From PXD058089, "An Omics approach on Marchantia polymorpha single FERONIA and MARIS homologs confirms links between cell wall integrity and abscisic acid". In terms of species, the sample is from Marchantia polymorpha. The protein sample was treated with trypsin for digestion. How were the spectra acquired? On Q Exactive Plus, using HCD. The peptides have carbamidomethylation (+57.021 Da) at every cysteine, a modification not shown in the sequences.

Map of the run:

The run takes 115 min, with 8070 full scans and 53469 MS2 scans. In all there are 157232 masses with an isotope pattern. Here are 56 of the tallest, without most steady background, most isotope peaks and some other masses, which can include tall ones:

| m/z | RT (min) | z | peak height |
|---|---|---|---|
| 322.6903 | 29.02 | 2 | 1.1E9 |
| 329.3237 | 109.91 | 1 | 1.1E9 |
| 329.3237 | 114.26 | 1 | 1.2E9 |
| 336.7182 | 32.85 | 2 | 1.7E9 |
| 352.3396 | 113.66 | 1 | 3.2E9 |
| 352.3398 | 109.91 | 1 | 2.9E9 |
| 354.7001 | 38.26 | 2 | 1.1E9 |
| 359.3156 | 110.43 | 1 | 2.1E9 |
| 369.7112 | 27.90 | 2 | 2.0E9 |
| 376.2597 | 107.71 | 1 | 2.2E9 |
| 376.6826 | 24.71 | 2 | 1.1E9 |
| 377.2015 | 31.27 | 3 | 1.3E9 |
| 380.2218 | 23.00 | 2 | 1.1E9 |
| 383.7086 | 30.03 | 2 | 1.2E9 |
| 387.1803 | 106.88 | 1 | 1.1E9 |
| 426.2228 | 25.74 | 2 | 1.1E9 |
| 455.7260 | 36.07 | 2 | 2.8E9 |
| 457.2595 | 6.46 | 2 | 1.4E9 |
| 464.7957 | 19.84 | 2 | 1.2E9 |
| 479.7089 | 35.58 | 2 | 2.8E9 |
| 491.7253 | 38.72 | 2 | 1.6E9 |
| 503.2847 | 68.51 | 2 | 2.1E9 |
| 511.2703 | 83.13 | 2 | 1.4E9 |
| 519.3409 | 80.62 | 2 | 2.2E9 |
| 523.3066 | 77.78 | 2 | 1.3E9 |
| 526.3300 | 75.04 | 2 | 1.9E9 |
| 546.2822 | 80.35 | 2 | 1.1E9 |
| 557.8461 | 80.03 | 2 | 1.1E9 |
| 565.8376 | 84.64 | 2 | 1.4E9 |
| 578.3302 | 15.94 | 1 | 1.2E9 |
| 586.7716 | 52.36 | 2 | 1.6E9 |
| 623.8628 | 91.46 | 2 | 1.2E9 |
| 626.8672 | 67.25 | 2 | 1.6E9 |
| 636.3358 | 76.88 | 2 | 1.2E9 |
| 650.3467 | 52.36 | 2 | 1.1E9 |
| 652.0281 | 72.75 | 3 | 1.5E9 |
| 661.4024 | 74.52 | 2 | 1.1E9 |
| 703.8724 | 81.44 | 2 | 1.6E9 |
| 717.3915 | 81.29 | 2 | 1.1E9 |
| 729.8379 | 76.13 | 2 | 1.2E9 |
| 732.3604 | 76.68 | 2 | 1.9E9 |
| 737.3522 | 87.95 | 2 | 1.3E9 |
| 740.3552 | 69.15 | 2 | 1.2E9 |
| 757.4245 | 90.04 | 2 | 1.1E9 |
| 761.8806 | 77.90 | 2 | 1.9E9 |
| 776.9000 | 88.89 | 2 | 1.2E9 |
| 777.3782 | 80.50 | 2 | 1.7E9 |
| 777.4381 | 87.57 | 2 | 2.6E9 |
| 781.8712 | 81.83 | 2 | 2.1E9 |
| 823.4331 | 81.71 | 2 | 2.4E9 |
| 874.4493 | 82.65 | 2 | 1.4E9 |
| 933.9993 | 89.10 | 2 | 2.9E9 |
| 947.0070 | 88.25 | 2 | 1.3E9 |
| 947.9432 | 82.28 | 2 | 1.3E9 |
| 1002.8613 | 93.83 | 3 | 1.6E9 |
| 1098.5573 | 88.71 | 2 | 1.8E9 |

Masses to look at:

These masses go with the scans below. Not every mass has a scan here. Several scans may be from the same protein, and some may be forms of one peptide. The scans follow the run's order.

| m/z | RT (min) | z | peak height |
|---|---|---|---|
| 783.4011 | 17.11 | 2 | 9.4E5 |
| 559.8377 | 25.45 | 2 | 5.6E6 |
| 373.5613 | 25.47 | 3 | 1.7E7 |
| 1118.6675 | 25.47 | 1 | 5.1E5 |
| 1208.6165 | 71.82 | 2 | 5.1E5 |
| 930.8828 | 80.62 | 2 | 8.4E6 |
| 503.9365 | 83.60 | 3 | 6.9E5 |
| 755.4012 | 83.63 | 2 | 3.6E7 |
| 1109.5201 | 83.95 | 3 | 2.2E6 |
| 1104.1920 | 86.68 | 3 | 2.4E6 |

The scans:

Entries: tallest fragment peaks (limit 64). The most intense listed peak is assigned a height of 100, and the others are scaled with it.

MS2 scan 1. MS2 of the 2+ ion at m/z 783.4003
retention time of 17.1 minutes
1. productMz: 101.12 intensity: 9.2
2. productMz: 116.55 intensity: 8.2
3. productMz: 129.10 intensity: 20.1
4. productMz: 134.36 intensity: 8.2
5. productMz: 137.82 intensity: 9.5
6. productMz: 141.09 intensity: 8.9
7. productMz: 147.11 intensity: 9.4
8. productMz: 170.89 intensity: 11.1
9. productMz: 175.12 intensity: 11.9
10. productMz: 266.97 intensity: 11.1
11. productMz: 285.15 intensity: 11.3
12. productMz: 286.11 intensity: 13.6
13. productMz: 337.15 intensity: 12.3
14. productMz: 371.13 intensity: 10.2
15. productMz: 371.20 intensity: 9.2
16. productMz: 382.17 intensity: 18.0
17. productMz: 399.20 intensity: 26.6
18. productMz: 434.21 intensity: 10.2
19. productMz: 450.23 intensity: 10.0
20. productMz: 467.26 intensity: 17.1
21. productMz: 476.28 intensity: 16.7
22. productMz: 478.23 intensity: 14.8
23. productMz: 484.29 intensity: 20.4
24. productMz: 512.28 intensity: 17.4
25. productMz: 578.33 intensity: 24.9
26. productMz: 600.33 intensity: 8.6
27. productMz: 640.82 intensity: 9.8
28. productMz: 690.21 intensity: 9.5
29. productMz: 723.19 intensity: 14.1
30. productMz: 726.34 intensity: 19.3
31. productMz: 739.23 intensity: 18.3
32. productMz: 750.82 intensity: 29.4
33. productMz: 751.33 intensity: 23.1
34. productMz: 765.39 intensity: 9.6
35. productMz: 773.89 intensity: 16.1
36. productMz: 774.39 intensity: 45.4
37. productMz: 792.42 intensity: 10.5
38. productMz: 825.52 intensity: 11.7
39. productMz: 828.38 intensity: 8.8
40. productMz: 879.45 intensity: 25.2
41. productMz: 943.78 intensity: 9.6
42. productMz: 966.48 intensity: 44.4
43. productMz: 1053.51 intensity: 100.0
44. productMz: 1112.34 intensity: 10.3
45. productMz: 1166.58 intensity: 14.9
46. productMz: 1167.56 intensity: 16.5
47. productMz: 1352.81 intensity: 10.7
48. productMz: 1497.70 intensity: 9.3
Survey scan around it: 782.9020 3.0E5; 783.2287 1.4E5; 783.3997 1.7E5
Marked peaks:
* 129.10 = y1-H2O
* 147.11 = y1
* 285.15 = b3
* 286.11 = int. GNN
* 382.17 = b4-NH3
* 399.20 = b4
* 476.28 = y5
* 484.29 = a5
* 512.28 = b5
* 640.82 = y13++
* 726.34 = y15++
* 773.89 = parent-H2O++
* 774.39 = parent-NH3++
* 792.42 = y8
* 879.45 = y9
* 966.48 = y10
* 1053.51 = y11
* 1166.58 = y12
Possible sequences:
#1 LGNNLSSSTNTGSGKK selected as M+1 (firm)

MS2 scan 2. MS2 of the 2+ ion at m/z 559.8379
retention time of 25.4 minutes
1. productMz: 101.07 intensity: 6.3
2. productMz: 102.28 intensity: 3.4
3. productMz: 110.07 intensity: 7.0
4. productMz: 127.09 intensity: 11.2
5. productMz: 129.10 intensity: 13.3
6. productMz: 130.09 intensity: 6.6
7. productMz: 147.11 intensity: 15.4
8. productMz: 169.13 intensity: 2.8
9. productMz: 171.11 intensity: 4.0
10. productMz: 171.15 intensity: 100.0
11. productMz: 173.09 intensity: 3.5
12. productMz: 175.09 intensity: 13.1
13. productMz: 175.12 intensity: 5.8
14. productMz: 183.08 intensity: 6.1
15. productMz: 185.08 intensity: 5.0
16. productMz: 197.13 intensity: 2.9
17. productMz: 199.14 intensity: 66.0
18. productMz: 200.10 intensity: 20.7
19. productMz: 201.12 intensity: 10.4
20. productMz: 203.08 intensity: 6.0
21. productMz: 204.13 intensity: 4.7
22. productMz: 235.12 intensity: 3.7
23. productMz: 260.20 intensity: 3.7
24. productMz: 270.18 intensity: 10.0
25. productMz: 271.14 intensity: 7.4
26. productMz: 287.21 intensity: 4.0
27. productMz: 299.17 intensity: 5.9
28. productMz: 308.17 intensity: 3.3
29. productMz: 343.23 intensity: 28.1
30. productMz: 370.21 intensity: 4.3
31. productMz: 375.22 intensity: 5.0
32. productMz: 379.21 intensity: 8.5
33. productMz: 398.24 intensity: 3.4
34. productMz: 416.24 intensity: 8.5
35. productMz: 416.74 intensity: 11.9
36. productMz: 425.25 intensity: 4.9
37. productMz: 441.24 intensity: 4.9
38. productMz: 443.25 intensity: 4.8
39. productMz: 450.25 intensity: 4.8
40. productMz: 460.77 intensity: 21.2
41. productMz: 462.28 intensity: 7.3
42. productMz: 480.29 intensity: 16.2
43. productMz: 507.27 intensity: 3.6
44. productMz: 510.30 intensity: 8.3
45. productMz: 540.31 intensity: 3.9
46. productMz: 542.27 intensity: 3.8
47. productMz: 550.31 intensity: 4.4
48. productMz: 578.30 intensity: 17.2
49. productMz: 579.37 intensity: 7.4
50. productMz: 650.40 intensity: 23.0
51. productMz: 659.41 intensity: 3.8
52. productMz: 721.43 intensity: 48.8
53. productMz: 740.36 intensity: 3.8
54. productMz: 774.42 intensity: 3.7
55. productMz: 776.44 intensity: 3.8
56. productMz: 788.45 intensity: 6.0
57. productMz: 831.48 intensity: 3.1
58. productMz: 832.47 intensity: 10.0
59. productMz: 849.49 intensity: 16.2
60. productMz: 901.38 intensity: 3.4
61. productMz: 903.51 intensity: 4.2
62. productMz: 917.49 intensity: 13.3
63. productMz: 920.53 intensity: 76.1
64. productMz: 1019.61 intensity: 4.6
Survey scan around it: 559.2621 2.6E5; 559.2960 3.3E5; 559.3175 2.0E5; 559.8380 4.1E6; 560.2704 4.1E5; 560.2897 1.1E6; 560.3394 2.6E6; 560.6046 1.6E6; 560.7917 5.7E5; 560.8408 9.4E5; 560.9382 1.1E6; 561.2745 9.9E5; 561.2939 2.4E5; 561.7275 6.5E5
Marked peaks:
* 101.07 = immonium Q
* 110.07 = immonium H
* 129.10 = y1-H2O
* 130.09 = y1-NH3
* 147.11 = y1
* 169.13 = int. PV-CO
* 171.11 = int. VA
* 171.15 = a2
* 197.13 = int. PV
* 199.14 = b2
* 200.10 = int. AQ
* 235.12 = int. HP
* 270.18 = b3
* 271.14 = int. AQA
* 299.17 = int. VAQ
* 308.17 = int. AVH
* 343.23 = y3
* 370.21 = int. VAQA
* 379.21 = int. AAVH
* 398.24 = b4
* 416.74 = y8-NH3++
* 425.25 = y8++
* 460.77 = y9++
* 462.28 = y4-H2O
* 480.29 = y4
* 510.30 = y10++
* 540.31 = b6
* 650.40 = y6
* 721.43 = y7
* 776.44 = b8
* 832.47 = y8-NH3
* 849.49 = y8
* 903.51 = y9-NH3
* 920.53 = y9
Possible sequences:
#1 VVAQAAVHPVK (firm)

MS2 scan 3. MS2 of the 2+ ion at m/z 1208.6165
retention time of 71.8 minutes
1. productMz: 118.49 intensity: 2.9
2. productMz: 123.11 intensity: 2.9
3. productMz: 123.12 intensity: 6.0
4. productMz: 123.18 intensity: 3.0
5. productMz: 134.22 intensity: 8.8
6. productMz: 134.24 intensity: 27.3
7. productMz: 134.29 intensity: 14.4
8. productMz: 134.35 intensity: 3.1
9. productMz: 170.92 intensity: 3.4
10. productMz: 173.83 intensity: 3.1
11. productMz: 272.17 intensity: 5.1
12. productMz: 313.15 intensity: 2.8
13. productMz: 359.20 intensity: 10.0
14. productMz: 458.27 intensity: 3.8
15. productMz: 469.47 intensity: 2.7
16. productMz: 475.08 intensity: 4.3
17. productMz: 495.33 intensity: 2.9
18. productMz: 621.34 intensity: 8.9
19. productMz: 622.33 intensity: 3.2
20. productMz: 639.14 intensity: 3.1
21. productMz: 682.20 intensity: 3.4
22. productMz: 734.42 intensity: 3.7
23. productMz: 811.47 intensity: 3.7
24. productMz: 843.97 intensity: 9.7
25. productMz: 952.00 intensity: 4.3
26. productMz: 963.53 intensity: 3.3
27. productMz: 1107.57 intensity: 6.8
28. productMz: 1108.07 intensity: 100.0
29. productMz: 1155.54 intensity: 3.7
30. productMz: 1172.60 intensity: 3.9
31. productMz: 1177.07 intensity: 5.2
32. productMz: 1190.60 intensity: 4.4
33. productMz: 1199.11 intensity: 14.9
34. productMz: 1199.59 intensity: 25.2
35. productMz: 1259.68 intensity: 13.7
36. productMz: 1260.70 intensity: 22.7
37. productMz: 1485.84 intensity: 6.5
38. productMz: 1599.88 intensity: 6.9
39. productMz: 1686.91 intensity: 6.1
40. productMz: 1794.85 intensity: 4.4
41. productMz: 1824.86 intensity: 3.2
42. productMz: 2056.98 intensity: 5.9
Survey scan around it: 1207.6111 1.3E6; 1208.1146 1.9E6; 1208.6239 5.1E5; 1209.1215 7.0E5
Marked peaks:
* 272.17 = y2
* 359.20 = y3
* 458.27 = y4
* 621.34 = y5
* 734.42 = y6
* 1107.57 = y21++
* 1108.07 = y21++ M+1
* 1155.54 = b12
* 1199.11 = parent-NH3++
* 1259.68 = y11
* 1260.70 = y11 M+1
Possible sequences:
#1 AEPTNSESGGPKPSIEVIYVSPR selected as M+2 (good)

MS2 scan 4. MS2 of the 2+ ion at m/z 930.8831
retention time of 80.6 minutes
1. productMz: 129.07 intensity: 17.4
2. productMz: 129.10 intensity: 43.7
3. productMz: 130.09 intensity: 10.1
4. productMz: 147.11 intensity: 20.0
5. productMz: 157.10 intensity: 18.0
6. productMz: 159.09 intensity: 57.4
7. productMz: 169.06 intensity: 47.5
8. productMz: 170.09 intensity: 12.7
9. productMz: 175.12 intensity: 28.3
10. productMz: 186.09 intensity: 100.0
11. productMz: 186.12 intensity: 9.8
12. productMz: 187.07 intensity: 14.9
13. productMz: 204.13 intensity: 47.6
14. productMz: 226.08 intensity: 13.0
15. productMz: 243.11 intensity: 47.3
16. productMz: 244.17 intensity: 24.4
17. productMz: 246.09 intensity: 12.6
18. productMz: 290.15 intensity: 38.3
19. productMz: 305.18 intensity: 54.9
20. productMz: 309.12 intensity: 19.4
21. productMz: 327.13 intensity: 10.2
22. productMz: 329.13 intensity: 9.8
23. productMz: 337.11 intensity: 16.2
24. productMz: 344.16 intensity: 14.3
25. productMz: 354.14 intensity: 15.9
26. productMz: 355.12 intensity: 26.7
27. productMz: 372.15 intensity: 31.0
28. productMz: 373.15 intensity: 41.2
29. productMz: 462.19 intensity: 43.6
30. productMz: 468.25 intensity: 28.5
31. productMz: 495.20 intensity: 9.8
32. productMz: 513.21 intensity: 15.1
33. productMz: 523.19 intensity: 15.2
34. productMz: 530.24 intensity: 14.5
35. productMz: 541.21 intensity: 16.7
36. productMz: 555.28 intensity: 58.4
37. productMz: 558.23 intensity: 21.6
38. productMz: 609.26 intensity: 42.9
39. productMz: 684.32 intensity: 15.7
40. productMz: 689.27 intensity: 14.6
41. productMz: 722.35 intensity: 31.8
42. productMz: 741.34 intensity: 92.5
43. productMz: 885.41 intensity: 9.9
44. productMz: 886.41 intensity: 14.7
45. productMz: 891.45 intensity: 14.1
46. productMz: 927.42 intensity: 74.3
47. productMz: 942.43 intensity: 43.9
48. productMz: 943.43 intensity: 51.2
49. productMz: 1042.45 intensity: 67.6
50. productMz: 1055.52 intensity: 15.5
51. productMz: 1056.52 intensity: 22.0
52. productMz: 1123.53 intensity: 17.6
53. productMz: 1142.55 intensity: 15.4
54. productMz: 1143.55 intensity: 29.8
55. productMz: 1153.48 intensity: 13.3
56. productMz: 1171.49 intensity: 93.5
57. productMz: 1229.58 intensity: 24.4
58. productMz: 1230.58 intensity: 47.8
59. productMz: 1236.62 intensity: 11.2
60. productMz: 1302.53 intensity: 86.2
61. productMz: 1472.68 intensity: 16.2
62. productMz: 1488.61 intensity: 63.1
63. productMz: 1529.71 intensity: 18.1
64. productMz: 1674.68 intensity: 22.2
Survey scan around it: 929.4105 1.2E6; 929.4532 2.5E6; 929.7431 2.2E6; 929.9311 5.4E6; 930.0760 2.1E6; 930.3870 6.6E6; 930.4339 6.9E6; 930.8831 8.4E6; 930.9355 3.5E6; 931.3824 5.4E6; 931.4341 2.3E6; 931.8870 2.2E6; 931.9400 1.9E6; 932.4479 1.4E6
Marked peaks:
* 129.10 = y1-H2O
* 130.09 = y1-NH3
* 147.11 = y1
* 159.09 = immonium W
* 169.06 = b2-NH3
* 186.09 = b2
* 186.12 = y2-H2O
* 187.07 = int. GE
* 204.13 = y2
* 226.08 = b3-NH3
* 243.11 = b3
* 305.18 = y3
* 344.16 = a4
* 354.14 = b4-H2O
* 355.12 = b4-NH3
* 372.15 = b4
* 373.15 = int. GEW
* 468.25 = y4
* 513.21 = y9-NH3++
* 530.24 = a5
* 541.21 = b5-NH3
* 555.28 = y5
* 558.23 = b5
* 684.32 = y6
* 689.27 = b6
* 741.34 = y7
* 927.42 = y8
* 1042.45 = y9
* 1153.48 = y10-H2O
* 1171.49 = y10
* 1302.53 = y11
* 1488.61 = y12
* 1674.68 = y14
Possible sequences:
#1 GQGEWMEDWGESYTGK selected as M+1 (firm)

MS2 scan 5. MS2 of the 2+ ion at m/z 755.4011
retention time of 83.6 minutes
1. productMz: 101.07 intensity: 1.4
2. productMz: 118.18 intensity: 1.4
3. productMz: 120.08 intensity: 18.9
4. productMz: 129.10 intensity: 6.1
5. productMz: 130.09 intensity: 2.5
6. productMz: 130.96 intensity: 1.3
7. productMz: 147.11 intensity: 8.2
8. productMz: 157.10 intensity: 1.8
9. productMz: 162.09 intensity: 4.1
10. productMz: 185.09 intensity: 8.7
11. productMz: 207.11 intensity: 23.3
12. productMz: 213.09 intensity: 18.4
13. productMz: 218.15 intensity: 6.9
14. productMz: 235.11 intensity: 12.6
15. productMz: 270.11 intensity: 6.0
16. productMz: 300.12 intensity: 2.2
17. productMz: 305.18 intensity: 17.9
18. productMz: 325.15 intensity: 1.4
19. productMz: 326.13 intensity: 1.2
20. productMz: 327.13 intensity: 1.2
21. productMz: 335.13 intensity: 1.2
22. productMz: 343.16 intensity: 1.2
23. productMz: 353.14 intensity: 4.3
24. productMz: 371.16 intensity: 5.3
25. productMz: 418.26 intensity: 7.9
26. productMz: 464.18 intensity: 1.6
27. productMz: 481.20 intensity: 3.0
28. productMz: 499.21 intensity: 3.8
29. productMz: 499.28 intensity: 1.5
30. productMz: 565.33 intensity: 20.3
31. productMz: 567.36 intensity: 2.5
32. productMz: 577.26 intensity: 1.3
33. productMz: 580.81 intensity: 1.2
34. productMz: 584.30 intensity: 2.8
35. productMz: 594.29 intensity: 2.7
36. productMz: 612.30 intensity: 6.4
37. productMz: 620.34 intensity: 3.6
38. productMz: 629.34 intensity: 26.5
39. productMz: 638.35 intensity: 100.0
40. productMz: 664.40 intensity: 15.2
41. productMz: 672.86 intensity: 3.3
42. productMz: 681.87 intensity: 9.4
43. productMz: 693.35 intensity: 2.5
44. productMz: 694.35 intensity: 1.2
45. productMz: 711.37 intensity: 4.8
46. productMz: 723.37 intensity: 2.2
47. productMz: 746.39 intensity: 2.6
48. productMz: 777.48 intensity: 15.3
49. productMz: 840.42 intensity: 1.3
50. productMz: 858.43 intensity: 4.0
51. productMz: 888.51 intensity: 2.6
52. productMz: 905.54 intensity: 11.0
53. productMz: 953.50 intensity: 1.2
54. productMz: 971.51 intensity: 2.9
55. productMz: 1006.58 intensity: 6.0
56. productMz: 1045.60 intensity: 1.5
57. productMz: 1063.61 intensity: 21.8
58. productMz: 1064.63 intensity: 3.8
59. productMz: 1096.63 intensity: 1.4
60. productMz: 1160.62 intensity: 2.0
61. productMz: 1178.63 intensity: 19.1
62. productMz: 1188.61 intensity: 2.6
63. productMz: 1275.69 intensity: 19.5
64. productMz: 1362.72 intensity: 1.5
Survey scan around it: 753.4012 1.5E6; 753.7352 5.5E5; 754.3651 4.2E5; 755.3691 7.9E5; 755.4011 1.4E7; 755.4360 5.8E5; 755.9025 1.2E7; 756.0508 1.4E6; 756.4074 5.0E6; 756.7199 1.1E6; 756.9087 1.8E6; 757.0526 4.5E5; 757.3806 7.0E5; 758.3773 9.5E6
Marked peaks:
* 101.07 = immonium Q
* 120.08 = immonium F
* 129.10 = y1-H2O
* 130.09 = y1-NH3
* 147.11 = y1
* 157.10 = int. SP-CO
* 185.09 = int. SP
* 207.11 = a2
* 213.09 = int. PD
* 218.15 = y2
* 235.11 = b2
* 270.11 = int. PDG
* 300.12 = int. SPD
* 305.18 = y3
* 371.16 = int. PDGT
* 418.26 = y4
* 499.21 = int. PDGTQ
* 565.33 = y5
* 580.81 = y11-H2O++
* 612.30 = int. PDGTQL
* 629.34 = y12-H2O++
* 638.35 = y12++
* 664.40 = y6
* 672.86 = y13-H2O++
* 681.87 = y13++
* 746.39 = parent-H2O++
* 777.48 = y7
* 888.51 = y8-NH3
* 905.54 = y8
* 1006.58 = y9
* 1045.60 = y10-H2O
* 1063.61 = y10
* 1160.62 = y11-H2O
* 1178.63 = y11
* 1275.69 = y12
* 1362.72 = y13
Possible sequences:
#1 FSPDGTQLVFLSAK (firm)

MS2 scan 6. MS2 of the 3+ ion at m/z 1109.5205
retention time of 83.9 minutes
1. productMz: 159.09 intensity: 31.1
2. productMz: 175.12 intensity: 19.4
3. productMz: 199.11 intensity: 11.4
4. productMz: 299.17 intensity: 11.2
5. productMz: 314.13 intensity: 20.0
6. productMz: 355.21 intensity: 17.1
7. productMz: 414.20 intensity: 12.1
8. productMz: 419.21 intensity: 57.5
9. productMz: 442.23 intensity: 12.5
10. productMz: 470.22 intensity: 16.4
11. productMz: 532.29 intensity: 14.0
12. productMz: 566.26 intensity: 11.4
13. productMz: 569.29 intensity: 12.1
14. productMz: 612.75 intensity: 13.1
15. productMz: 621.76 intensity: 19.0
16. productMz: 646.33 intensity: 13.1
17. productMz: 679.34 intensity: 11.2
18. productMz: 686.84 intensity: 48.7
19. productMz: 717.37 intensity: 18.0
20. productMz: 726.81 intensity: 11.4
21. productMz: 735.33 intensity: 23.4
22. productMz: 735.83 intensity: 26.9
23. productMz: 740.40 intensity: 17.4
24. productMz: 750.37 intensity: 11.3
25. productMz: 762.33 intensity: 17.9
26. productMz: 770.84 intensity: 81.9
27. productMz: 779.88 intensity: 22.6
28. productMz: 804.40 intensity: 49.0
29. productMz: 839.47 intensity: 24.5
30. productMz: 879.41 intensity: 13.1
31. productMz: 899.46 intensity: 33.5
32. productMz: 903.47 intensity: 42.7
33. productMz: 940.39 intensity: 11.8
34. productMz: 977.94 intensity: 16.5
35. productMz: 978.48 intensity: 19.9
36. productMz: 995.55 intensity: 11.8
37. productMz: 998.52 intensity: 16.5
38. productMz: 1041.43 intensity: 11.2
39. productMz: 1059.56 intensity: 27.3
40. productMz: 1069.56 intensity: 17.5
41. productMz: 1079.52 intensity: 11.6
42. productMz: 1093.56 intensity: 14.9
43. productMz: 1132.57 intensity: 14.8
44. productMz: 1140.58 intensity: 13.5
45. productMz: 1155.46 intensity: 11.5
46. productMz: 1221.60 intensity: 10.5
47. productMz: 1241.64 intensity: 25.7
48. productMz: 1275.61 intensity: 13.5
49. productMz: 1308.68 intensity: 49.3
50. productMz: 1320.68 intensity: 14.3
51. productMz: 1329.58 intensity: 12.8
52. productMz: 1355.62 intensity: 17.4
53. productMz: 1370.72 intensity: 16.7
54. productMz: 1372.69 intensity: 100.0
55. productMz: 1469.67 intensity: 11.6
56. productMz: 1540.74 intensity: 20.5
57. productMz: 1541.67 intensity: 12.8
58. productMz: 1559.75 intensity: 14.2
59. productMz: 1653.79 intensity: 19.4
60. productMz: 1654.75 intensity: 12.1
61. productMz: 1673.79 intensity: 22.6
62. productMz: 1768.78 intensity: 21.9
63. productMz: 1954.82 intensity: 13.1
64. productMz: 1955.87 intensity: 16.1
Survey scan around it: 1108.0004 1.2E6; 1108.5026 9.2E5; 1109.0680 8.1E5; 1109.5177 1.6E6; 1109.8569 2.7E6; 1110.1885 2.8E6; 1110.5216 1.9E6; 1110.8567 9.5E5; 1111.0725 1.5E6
Marked peaks:
* 159.09 = immonium W
* 175.12 = y1
* 199.11 = int. PT
* 299.17 = int. LNA
* 314.13 = int. PTD
* 355.21 = y3-CH4SO
* 414.20 = int. NAID
* 419.21 = y3
* 470.22 = int. PTDGV
* 532.29 = y4
* 569.29 = int. PTDGVV
* 612.75 = b13-H2O++
* 621.76 = b13++
* 646.33 = y5
* 686.84 = y13++
* 717.37 = y6
* 726.81 = b15-NH3++
* 735.33 = b15++
* 735.83 = b15++ M+1
* 740.40 = y7-CH4SO
* 762.33 = b16-NH3++
* 770.84 = b16++
* 779.88 = y14++
* 804.40 = y7
* 839.47 = y8-CH4SO
* 903.47 = y8
* 940.39 = b10
* 977.94 = b19++
* 1041.43 = b11
* 1059.56 = y10
* 1155.46 = b12
* 1308.68 = y13-CH4SO
* 1355.62 = b14
* 1372.69 = y13
* 1540.74 = y14-H2O
* 1653.79 = b17
* 1673.79 = y15
* 1768.78 = b18
Possible sequences:
#1 AAVDSGAHCATNSLNAIDWPTDGVVSANLPM(ox)R (firm)

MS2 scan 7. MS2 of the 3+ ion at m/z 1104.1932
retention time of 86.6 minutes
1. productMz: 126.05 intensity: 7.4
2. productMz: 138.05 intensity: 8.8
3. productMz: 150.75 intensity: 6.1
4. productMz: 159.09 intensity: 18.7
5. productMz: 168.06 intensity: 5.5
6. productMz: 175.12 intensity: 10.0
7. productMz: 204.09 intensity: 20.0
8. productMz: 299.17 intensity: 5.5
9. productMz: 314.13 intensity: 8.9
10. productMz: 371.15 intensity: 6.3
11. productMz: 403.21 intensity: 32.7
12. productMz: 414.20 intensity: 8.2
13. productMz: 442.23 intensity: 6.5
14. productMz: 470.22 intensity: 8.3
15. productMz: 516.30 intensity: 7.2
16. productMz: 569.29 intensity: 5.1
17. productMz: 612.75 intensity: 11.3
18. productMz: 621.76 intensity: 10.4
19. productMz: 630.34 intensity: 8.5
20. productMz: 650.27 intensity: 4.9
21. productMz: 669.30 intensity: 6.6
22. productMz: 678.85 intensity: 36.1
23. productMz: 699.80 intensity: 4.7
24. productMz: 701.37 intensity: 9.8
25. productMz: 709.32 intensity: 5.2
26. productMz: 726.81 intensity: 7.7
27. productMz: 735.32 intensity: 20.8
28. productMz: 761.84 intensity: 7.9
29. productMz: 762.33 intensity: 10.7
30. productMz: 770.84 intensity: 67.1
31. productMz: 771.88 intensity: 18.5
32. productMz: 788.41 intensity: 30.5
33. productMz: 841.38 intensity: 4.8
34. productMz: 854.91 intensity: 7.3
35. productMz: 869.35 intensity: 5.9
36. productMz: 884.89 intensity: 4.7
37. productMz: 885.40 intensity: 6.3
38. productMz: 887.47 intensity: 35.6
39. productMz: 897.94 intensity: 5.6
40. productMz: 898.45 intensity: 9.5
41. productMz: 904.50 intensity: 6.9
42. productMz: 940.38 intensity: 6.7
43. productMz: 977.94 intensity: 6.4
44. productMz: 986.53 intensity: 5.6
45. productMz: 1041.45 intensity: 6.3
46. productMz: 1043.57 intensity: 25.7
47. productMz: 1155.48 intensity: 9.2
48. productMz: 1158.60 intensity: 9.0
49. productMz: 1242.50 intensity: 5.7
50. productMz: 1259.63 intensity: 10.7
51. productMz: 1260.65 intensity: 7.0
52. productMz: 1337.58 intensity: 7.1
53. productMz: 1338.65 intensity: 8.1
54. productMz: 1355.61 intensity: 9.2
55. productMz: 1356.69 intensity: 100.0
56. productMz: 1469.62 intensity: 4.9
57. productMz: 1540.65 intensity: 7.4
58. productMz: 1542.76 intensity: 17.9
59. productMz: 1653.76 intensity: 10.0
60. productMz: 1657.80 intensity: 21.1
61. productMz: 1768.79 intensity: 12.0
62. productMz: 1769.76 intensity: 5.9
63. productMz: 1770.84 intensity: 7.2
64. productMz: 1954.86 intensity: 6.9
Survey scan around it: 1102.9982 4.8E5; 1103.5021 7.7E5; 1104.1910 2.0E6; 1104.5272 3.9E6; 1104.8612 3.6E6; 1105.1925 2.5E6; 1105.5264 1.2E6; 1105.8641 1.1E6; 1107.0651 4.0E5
Relative to scan 6, the neutral mass is about 15.98 Da lighter. Recurring here: that scan's b13++, b14, b15++, b16++, b17, b18, b19++ and y1. Moved by the same mass: that scan's y4 to 516.30, y5 to 630.34, y7 to 788.41, y8 to 887.47, y10 to 1043.57.
Marked peaks:
* 159.09 = immonium W
* 175.12 = y1
* 299.17 = int. LNA
* 314.13 = int. PTD
* 371.15 = int. PTDG
* 403.21 = y3
* 414.20 = int. NAID
* 470.22 = int. PTDGV
* 516.30 = y4
* 569.29 = int. PTDGVV
* 612.75 = b13-H2O++
* 621.76 = b13++
* 630.34 = y5
* 669.30 = b14-H2O++
* 678.85 = y13++
* 701.37 = y6
* 709.32 = b8
* 726.81 = b15-NH3++
* 735.32 = b15++
* 761.84 = b16-H2O++
* 762.33 = b16-NH3++
* 770.84 = b16++
* 771.88 = y14++
* 788.41 = y7
* 869.35 = b9
* 884.89 = b18++
* 885.40 = b18++ M+1
* 887.47 = y8
* 940.38 = b10
* 977.94 = b19++
* 986.53 = y9
* 1041.45 = b11
* 1043.57 = y10
* 1155.48 = b12
* 1158.60 = y11
* 1242.50 = b13
* 1259.63 = y12
* 1337.58 = b14-H2O
* 1355.61 = b14
* 1356.69 = y13
* 1469.62 = b15
* 1542.76 = y14
* 1653.76 = b17
* 1657.80 = y15
* 1768.79 = b18
* 1954.86 = b19
Possible sequences:
#1 AAVDSGAHCATNSLNAIDWPTDGVVSANLPMR (firm)

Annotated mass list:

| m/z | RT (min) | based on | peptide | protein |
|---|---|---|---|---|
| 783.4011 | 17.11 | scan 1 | LGNNLSSSTNTGSGKK selected as M+1 | Acylamino-acid-releasing enzyme (A0AAF6C038) |
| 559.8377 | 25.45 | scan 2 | VVAQAAVHPVK | Acylamino-acid-releasing enzyme (A0AAF6C038) |
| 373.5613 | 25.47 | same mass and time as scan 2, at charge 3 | VVAQAAVHPVK | Acylamino-acid-releasing enzyme (A0AAF6C038) |
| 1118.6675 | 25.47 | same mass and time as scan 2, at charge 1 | VVAQAAVHPVK | Acylamino-acid-releasing enzyme (A0AAF6C038) |
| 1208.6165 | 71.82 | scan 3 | AEPTNSESGGPKPSIEVIYVSPR selected as M+2 | Acylamino-acid-releasing enzyme (A0AAF6C038) |
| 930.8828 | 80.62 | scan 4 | GQGEWMEDWGESYTGK selected as M+1 | Acylamino-acid-releasing enzyme (A0AAF6C038) |
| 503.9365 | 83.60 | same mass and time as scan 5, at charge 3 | FSPDGTQLVFLSAK | Acylamino-acid-releasing enzyme (A0AAF6C038) |
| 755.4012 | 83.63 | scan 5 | FSPDGTQLVFLSAK | Acylamino-acid-releasing enzyme (A0AAF6C038) |
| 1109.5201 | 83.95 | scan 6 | AAVDSGAHCATNSLNAIDWPTDGVVSANLPM(ox)R | Acylamino-acid-releasing enzyme (A0AAF6C038) |
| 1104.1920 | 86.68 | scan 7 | AAVDSGAHCATNSLNAIDWPTDGVVSANLPMR | Acylamino-acid-releasing enzyme (A0AAF6C038) |

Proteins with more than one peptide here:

- Scans 1, 2, 3, 4, 5, 6 and 7: 6 peptides of Acylamino-acid-releasing enzyme (Mp_7g15830, A0AAF6C038). These scans cover residues 306-321, 407-417, 430-475, 568-583 and 619-641 of its 895 residues.